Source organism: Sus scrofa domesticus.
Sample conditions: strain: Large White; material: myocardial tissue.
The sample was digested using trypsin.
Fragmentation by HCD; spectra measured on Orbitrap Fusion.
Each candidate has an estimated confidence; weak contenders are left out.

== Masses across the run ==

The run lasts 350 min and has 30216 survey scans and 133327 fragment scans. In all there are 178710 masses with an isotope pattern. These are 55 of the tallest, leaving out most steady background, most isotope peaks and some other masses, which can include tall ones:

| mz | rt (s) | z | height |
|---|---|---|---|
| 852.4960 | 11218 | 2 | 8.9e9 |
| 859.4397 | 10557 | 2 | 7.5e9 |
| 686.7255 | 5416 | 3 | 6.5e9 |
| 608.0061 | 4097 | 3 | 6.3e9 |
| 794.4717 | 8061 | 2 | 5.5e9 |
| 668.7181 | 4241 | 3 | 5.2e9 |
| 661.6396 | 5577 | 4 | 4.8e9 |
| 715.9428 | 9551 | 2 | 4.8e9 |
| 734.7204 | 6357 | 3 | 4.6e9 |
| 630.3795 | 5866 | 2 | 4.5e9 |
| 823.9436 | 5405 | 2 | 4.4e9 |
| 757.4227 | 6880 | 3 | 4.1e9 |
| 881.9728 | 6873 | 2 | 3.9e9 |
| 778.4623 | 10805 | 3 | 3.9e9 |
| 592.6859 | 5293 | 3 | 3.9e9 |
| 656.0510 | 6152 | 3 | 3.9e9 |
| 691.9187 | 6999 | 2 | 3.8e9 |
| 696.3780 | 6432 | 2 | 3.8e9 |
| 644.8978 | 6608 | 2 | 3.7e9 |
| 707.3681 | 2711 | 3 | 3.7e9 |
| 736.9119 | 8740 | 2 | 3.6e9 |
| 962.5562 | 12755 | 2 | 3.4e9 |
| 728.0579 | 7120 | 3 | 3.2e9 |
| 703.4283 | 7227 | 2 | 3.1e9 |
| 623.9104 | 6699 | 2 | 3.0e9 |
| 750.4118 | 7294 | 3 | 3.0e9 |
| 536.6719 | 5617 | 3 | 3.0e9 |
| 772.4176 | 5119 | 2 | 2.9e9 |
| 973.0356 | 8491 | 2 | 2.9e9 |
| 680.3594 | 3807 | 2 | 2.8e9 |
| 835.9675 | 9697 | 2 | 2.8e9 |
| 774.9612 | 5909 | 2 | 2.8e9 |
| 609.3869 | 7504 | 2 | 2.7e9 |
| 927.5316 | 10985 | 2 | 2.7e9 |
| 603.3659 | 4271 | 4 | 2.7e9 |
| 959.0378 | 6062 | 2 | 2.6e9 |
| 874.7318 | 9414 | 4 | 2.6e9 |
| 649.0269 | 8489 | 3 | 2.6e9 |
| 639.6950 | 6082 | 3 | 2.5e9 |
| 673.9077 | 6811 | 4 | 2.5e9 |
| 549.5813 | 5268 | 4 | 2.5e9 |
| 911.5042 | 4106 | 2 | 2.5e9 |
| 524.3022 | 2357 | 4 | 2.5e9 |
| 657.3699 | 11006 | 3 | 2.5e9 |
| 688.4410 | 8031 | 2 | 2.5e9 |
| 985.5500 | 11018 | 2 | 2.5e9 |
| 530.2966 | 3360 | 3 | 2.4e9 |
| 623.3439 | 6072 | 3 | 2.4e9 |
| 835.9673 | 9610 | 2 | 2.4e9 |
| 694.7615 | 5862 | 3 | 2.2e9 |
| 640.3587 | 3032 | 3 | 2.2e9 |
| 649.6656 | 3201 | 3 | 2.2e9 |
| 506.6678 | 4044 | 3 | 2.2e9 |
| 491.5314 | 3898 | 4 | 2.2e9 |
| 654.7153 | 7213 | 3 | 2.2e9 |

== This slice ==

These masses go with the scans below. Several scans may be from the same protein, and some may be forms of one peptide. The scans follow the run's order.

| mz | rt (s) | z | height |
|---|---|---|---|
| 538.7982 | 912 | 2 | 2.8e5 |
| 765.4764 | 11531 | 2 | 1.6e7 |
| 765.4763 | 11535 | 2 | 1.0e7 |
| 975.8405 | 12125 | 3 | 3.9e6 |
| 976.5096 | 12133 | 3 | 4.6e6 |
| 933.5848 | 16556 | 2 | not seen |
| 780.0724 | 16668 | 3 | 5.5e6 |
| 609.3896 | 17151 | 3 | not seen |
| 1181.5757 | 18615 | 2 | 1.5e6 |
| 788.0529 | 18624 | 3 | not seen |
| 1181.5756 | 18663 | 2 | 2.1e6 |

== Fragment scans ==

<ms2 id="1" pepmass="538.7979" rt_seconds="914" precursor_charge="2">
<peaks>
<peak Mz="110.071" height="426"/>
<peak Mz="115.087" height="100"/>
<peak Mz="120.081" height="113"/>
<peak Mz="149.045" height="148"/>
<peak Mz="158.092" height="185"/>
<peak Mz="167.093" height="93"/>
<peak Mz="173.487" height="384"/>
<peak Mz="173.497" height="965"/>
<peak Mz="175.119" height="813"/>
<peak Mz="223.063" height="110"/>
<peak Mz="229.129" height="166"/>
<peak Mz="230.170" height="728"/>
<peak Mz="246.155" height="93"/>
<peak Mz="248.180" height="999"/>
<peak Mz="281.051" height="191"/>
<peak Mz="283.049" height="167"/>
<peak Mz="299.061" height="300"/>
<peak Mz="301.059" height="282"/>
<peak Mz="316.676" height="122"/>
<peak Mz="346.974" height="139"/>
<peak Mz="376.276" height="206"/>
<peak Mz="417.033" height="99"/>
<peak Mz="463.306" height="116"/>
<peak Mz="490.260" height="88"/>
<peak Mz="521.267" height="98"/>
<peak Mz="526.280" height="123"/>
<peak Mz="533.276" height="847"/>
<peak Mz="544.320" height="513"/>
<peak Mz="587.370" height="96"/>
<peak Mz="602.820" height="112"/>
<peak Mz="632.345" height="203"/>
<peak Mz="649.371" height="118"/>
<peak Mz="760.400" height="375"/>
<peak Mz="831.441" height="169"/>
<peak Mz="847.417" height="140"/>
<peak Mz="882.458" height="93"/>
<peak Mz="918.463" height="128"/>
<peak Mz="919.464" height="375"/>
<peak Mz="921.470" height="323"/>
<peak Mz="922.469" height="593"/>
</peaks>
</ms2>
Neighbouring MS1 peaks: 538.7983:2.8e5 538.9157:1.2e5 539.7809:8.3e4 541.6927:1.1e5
Annotation: y1 +R (175.119), y2 +A (246.155), y5 +VQA (544.320), b3 +[TMT6plex]-STD (533.276), b4 +V (632.345), b5 +Q (760.400), b6 +A (831.441), y1-NH3 (158.092), y2-NH3 (229.129), cleaved tag (230.170)
Sequence: [TMT6plex]-STDVQAAR (confidence 0.99)

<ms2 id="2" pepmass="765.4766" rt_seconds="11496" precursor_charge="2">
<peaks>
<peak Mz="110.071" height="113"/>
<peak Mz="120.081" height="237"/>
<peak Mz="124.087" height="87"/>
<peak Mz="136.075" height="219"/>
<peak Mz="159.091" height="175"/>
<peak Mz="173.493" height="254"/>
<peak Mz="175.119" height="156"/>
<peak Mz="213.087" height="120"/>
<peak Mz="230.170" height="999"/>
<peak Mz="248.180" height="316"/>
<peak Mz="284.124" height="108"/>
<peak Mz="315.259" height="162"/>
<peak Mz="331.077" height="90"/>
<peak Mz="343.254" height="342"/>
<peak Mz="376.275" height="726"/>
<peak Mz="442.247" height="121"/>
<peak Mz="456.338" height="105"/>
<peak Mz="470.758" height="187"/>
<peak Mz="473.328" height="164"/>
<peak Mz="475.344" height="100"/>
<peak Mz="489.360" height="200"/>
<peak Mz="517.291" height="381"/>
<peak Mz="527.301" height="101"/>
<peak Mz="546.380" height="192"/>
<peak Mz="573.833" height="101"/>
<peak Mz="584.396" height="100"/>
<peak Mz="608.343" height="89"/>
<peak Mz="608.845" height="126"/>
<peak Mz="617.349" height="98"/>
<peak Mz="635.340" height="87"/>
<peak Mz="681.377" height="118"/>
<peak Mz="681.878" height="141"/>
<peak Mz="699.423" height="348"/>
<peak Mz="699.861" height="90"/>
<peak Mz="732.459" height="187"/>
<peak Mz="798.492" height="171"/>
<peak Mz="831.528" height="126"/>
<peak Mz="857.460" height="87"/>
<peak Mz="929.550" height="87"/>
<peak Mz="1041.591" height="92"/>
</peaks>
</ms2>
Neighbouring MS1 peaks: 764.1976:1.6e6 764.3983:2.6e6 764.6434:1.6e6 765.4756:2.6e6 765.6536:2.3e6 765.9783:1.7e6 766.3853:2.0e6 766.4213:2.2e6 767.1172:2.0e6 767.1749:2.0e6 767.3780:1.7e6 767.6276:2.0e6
Annotation: y1 +K[TMT6plex] (376.275), y2 +I (489.360), y3 +G (546.380), y4 +W (732.459), y5 +V (831.528), b1 +[TMT6plex]-L (343.254), b2 +I (456.338), b3 +Q (584.396), b4 +D (699.423), b5 +V (798.492), b7 +WG (1041.591), a1 (315.259), immonium W (159.091), cleaved tag (230.170)
Sequence: [TMT6plex]-LIQDVWGIK[TMT6plex] (confidence 0.99)

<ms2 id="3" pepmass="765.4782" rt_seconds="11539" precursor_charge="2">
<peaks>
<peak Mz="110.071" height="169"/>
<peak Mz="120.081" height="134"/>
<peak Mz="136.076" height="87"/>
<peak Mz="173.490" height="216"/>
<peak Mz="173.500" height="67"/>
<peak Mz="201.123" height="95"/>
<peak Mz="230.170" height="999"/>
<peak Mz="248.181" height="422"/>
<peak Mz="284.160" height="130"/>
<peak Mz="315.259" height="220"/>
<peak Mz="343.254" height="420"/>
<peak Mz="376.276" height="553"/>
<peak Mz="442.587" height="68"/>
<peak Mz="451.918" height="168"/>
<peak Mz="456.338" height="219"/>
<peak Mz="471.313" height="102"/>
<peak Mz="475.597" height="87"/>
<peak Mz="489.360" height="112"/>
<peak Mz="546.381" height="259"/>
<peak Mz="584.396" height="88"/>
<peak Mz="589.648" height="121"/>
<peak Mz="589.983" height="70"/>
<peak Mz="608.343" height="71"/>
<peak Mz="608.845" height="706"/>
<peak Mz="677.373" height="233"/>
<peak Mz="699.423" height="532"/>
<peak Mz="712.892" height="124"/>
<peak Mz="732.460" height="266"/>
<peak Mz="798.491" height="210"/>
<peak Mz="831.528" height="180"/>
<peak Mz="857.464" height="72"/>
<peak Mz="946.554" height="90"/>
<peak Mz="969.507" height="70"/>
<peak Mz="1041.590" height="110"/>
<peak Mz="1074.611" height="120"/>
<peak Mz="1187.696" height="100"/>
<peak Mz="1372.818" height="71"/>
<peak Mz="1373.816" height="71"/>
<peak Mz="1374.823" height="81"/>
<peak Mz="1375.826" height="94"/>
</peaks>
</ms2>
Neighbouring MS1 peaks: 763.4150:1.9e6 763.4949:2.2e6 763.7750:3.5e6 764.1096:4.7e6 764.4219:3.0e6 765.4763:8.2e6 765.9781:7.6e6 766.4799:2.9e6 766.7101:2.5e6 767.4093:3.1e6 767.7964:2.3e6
Same precursor as scan 2. The peaks in common include that scan's b4, b5, b7, y1, y2, y3, y4 and y5.
Annotation: y1 +K[TMT6plex] (376.276), y2 +I (489.360), y3 +G (546.381), y4 +W (732.460), y5 +V (831.528), y6 +D (946.554), y7 +Q (1074.611), y8 +I (1187.696), b1 +[TMT6plex]-L (343.254), b2 +I (456.338), b3 +Q (584.396), b4 +D (699.423), b5 +V (798.491), b7 +WG (1041.590), a1 (315.259), cleaved tag (230.170)
Sequence: [TMT6plex]-LIQDVWGIK[TMT6plex] (confidence 0.99)

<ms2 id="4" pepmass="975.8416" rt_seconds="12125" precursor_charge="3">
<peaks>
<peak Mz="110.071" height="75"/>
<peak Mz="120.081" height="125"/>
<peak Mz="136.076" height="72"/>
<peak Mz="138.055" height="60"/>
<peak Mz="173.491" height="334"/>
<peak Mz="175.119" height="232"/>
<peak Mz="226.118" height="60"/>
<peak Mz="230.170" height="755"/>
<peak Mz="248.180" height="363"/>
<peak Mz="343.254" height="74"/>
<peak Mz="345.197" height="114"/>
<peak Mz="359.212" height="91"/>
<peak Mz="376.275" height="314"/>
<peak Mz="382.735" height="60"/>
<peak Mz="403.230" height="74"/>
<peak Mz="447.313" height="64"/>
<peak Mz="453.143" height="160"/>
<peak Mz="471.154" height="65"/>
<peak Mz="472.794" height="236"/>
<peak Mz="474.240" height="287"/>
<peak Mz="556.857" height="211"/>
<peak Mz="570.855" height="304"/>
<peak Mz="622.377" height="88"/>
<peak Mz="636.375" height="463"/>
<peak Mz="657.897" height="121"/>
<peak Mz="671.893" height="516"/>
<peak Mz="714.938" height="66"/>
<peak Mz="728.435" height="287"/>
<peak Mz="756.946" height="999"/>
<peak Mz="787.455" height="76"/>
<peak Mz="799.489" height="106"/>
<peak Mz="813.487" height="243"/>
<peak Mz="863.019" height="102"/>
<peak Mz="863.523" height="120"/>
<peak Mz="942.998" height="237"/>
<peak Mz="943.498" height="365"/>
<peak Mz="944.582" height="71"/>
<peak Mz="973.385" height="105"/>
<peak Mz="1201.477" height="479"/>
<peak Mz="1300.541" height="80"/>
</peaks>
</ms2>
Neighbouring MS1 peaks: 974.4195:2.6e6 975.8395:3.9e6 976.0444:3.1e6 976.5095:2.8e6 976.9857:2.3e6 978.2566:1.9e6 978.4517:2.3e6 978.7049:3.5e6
Annotation: y1 +R (175.119), y7 (973.385), y9 +PM (1201.477), y10 +V (1300.541), b1 +[TMT6plex]-E (359.212), b2 +D (474.240), b4 +IK[TMT6plex] (944.582), b4(2+) (472.794), b6(2+) +PV (570.855), b7(2+) +M (636.375), b8(2+) +A (671.893), b9(2+) +L (728.435), b10(2+) +G (756.946), b11(2+) +I (813.487), b12(2+) +V (863.019), immonium Y (136.076), cleaved tag (230.170), b12(2+) M+1 (863.523)
Sequence: [TMT6plex]-EDIK[TMT6plex]PVMALGIVPMC[Carbamidomethyl]SYQMER (confidence 0.99)

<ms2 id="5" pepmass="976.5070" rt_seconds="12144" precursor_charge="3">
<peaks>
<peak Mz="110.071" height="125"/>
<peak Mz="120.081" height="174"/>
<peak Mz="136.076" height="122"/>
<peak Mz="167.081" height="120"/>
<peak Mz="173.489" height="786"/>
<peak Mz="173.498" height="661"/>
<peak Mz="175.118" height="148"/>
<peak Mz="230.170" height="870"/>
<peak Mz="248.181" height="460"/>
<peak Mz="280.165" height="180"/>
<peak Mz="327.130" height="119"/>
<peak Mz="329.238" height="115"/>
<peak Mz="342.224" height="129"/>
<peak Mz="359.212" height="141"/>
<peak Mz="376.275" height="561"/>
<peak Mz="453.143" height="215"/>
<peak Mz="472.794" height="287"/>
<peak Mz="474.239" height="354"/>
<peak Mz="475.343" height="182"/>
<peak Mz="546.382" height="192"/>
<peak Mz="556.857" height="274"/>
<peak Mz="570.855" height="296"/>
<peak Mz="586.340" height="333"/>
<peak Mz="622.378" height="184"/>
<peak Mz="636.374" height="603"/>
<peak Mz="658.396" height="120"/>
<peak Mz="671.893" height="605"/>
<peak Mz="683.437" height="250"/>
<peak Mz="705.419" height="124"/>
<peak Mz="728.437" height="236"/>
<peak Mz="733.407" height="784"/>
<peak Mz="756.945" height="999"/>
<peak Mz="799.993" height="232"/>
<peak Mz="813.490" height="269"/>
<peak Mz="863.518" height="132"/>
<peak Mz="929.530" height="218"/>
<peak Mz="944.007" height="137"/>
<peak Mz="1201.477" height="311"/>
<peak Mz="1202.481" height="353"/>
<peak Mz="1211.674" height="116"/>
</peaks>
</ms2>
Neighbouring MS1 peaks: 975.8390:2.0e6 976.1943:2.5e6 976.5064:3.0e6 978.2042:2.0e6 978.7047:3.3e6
Annotation: y1 +R (175.118), y9 (1201.477), b1 +[TMT6plex]-E (359.212), b2 +D (474.239), b4(2+) +IK[TMT6plex] (472.794), b6(2+) +PV (570.855), b7(2+) +M (636.374), b8(2+) +A (671.893), b9(2+) +L (728.437), b10(2+) +G (756.945), b11(2+) +I (813.490), immonium Y (136.076), cleaved tag (230.170), y9 M+1 (1202.481)
Sequence: [TMT6plex]-EDIK[TMT6plex]PVMALGIVPMC[Carbamidomethyl]SYQMER selected as M+2 (confidence 0.90); or [TMT6plex]-EDIK[TMT6plex]PVMALGIVPMC[Carbamidomethyl]SYQ[Deamidated]MER selected as M+1 (confidence 0.05)

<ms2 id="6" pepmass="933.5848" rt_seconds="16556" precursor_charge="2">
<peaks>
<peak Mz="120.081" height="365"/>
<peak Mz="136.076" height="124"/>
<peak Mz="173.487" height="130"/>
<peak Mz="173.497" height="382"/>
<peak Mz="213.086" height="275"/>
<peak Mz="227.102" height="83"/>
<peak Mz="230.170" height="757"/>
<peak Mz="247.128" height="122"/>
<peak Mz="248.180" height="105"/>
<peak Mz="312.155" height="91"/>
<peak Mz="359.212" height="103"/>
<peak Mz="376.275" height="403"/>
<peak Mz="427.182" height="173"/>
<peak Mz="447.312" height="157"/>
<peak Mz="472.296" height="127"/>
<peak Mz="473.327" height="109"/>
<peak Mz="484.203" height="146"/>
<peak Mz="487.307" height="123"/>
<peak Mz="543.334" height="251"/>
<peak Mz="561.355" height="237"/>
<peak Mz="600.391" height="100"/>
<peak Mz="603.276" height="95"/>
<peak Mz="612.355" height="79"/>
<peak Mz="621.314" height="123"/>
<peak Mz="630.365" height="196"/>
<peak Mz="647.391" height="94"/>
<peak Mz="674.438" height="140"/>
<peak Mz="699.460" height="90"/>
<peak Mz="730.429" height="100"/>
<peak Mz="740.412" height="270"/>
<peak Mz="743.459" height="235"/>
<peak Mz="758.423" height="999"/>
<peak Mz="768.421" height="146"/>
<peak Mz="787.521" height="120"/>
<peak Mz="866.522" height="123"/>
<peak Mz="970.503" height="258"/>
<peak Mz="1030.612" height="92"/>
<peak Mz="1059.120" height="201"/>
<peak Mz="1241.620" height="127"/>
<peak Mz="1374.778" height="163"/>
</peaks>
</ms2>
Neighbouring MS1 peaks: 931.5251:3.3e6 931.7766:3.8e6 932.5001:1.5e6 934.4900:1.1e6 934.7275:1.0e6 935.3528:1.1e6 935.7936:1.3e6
Annotation: b3 +[TMT6plex]-SGL (487.307), b4 +L (600.391), b5 +V (699.460), cleaved tag (230.170)
Sequence: [TMT6plex]-SGLLVLTTPLASLVPR (confidence 0.60)

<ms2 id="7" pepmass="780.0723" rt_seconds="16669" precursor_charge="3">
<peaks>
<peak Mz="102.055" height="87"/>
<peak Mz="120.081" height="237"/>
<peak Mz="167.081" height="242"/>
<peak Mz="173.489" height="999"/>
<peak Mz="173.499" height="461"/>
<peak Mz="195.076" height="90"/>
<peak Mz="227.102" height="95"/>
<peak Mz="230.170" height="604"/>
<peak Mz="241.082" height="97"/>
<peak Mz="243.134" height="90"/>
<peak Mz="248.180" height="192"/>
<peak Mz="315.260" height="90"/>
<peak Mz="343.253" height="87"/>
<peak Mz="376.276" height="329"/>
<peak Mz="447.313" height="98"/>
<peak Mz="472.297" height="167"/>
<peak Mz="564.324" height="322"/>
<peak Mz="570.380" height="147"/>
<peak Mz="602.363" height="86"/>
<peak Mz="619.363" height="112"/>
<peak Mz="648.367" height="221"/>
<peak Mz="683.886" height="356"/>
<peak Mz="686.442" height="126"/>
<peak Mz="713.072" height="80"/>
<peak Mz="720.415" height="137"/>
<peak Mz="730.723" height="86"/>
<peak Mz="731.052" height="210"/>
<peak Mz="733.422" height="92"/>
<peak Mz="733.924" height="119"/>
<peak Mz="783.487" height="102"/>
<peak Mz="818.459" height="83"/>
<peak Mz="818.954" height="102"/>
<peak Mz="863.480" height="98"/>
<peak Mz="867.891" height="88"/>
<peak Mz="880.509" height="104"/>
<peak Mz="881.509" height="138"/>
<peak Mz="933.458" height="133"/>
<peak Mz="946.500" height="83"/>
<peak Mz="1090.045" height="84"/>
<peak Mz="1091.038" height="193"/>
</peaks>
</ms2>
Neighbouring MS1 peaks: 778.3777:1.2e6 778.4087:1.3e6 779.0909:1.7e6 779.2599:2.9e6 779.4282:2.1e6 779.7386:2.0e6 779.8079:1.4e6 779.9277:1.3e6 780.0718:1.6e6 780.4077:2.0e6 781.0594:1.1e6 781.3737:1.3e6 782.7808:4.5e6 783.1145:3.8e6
Annotation: y1 +K[TMT6plex] (376.276), y2 +A (447.313), y4 +GD (619.363), y5 +T (720.415), y15(2+) (933.458), immonium E (102.055), immonium F (120.081), cleaved tag (230.170)
Sequence: [TMT6plex]-SRTPRGFDDELDTGDAK[TMT6plex] (confidence 0.80)

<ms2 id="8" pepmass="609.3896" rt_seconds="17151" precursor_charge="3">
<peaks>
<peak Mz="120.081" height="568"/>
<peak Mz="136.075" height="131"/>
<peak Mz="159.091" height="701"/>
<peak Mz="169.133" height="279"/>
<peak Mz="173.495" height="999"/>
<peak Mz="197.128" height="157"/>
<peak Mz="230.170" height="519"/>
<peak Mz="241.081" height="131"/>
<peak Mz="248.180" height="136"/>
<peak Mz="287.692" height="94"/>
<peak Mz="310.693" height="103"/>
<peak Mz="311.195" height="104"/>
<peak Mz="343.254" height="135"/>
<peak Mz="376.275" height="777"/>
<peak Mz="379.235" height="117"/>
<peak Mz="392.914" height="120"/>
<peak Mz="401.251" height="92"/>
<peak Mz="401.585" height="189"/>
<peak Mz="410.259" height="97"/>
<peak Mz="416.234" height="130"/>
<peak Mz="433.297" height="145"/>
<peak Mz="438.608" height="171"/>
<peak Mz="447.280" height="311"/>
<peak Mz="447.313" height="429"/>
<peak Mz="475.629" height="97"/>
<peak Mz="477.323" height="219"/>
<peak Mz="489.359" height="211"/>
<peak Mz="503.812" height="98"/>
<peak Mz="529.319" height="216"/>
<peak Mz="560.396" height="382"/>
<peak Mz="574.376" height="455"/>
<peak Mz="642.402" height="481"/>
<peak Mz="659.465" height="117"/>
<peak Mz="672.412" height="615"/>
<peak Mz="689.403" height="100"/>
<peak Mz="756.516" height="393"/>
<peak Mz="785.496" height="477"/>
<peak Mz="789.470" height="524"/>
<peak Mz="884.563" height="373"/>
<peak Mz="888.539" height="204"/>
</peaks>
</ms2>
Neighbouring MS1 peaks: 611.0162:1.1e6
Annotation: y1 +K[TMT6plex] (376.275), y2 +A (447.313), y3 +I (560.396), y4 +V (659.465), y5 +P (756.516), b1 +[TMT6plex]-I (343.254), b4 +LTD (672.412), b5 +I (785.496), b6 +V (884.563), immonium W (159.091), cleaved tag (230.170)
Sequence: [TMT6plex]-ILTDIVWPVIAK[TMT6plex] (confidence 0.99)

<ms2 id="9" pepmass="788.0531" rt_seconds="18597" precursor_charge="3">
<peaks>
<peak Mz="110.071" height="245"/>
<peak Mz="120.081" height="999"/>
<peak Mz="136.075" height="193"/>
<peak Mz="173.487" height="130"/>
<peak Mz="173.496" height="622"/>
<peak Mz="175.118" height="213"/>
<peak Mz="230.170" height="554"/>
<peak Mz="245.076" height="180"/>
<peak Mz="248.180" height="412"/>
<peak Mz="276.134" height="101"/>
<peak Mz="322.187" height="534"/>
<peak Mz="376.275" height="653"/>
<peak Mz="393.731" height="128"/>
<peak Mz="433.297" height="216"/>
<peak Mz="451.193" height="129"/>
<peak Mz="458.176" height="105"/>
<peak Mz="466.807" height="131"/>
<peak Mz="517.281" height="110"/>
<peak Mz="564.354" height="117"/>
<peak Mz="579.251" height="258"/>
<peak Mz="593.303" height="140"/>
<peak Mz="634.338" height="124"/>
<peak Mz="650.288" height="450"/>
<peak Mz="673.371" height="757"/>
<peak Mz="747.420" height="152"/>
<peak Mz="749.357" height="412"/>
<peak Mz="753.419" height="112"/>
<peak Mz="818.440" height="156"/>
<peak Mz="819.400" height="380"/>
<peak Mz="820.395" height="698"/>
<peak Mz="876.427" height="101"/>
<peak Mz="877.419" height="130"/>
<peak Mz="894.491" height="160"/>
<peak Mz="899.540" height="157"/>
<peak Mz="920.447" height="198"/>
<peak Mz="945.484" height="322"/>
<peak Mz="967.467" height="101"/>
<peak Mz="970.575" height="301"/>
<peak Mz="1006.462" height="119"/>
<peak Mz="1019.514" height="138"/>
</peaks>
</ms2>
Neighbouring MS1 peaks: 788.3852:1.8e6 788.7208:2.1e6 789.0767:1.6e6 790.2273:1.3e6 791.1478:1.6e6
Annotation: y1 +R (175.118), y2 +F (322.187), y5 +GVD (593.303), y7 +PE (819.400), y8 +T (920.447), y9 +V (1019.514), b4 (451.193), b5 +Q (579.251), b6 +A (650.288), b7 +V (749.357), b8 +A (820.395), b9 +F (967.467), b16-H2O(2+) (876.427), int. FQ (276.134), immonium H (110.071), immonium F (120.081)
Sequence: [Acetyl]-AEAHQAVAFQFTVTPEGVDFR (confidence 0.99)

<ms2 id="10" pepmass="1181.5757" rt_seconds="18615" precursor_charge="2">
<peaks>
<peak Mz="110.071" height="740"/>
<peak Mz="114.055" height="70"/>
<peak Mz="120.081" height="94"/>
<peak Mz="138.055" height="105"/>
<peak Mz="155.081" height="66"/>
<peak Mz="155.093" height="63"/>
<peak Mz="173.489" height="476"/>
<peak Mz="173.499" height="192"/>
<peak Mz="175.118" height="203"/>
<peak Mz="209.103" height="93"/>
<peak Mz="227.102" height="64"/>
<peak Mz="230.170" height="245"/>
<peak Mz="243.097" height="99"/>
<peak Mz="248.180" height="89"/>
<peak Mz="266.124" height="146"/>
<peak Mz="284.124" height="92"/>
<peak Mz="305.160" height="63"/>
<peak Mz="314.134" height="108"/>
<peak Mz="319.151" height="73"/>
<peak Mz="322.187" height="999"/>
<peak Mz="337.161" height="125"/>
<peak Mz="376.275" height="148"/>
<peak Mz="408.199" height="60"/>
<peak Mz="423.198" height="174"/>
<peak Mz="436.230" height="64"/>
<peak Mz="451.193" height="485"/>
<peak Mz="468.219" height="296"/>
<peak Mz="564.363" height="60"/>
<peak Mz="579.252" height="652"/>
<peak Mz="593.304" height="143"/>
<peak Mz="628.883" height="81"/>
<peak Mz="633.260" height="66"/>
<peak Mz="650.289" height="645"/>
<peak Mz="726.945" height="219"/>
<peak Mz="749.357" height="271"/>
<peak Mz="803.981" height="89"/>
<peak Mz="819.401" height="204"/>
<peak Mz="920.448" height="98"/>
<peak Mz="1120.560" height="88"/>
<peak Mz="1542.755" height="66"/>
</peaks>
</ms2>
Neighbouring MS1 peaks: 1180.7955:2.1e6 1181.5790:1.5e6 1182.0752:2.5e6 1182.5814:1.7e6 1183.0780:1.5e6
The same neutral mass as scan 9, in a different charge state and at about the same time. Recurring here: scan 9's b5, b6, b7, y1, y2, y5, y7 and y8.
Annotation: y1 +R (175.118), y2 +F (322.187), y5 +GVD (593.304), y7 +PE (819.401), y8 +T (920.448), y10 +TV (1120.560), y13 +FQF (1542.755), b1 +[Acetyl]-A (114.055), b2 +E (243.097), b3 +A (314.134), b4 +H (451.193), b5 +Q (579.252), b6 +A (650.289), b7 +V (749.357), y2-NH3 (305.160), b6-NH3 (633.260), a4 (423.198), int. AH (209.103), int. PE (227.102), int. HQ (266.124), int. PEG (284.124), int. AHQ (337.161), int. AHQA (408.199), int. HQAV (436.230), immonium H (110.071), immonium F (120.081)
Sequence: [Acetyl]-AEAHQAVAFQFTVTPEGVDFR (confidence 0.99)

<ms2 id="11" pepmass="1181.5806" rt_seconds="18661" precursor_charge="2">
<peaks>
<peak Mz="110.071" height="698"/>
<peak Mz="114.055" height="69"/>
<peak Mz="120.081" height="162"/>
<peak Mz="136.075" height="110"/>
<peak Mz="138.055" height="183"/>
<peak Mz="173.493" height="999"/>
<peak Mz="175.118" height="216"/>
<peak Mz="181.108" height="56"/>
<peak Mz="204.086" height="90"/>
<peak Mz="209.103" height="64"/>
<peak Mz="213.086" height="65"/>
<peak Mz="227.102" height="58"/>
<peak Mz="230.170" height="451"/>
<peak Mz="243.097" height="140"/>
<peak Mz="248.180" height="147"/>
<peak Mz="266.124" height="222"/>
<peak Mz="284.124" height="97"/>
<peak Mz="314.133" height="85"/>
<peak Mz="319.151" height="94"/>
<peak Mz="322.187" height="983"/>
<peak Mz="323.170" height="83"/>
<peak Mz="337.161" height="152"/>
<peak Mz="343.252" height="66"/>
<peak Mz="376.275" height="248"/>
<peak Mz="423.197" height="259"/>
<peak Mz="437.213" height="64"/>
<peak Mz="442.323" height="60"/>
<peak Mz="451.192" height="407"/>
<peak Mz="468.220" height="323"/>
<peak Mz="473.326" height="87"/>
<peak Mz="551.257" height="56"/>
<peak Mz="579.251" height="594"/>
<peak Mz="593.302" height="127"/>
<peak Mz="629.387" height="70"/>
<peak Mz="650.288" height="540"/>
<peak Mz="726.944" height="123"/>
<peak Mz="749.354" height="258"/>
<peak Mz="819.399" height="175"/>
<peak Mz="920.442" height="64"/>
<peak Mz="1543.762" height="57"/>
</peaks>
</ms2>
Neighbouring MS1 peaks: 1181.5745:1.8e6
The same neutral mass as scan 9, in a different charge state. Recurring here: scan 9's b5, b6, b7, y1, y2, y5, y7 and y8.
Annotation: y1 +R (175.118), y2 +F (322.187), y3 +D (437.213), y5 +GV (593.302), y7 +PE (819.399), y8 +T (920.442), b1 +[Acetyl]-A (114.055), b2 +E (243.097), b3 +A (314.133), b4 +H (451.192), b5 +Q (579.251), b6 +A (650.288), b7 +V (749.354), b14 (1543.762), a4 (423.197), a5 (551.257), int. AH-CO (181.108), int. AH (209.103), int. PE (227.102), int. HQ (266.124), int. PEG (284.124), int. AHQ (337.161), immonium H (110.071), immonium F (120.081)
Sequence: [Acetyl]-AEAHQAVAFQFTVTPEGVDFR (confidence 0.99)

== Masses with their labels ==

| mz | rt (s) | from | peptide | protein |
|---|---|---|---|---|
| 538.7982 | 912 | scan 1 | [TMT6plex]-STDVQAAR | CPT1B |
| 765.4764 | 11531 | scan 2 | [TMT6plex]-LIQDVWGIK[TMT6plex] | VTN |
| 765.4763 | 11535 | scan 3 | [TMT6plex]-LIQDVWGIK[TMT6plex] | VTN |
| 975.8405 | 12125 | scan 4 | [TMT6plex]-EDIK[TMT6plex]PVMALGIVPMC[Carbamidomethyl]SYQMER | CPT1B |
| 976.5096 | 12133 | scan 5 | [TMT6plex]-EDIK[TMT6plex]PVMALGIVPMC[Carbamidomethyl]SYQMER selected as M+2 | CPT1B |
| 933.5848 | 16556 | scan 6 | [TMT6plex]-SGLLVLTTPLASLVPR (uncertain) | COASY, if the peptide is right |
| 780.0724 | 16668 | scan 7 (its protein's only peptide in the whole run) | [TMT6plex]-SRTPRGFDDELDTGDAK[TMT6plex] (uncertain) | adenylate cyclase (A0A8D1LXG2), if the peptide is right (rests on one peptide) |
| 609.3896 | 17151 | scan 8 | [TMT6plex]-ILTDIVWPVIAK[TMT6plex] | COASY |
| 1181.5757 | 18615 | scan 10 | [Acetyl]-AEAHQAVAFQFTVTPEGVDFR | CPT1B |
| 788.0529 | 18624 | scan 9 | [Acetyl]-AEAHQAVAFQFTVTPEGVDFR | CPT1B |
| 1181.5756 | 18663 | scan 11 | [Acetyl]-AEAHQAVAFQFTVTPEGVDFR | CPT1B |

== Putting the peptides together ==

- Scans 1, 4, 5, 9, 10 and 11: 3 peptides of Carnitine O-palmitoyltransferase 1, muscle isoform (CPT1B, Q8HY46). These scans cover residues 2-22, 266-273 and 291-311 of its 772 residues.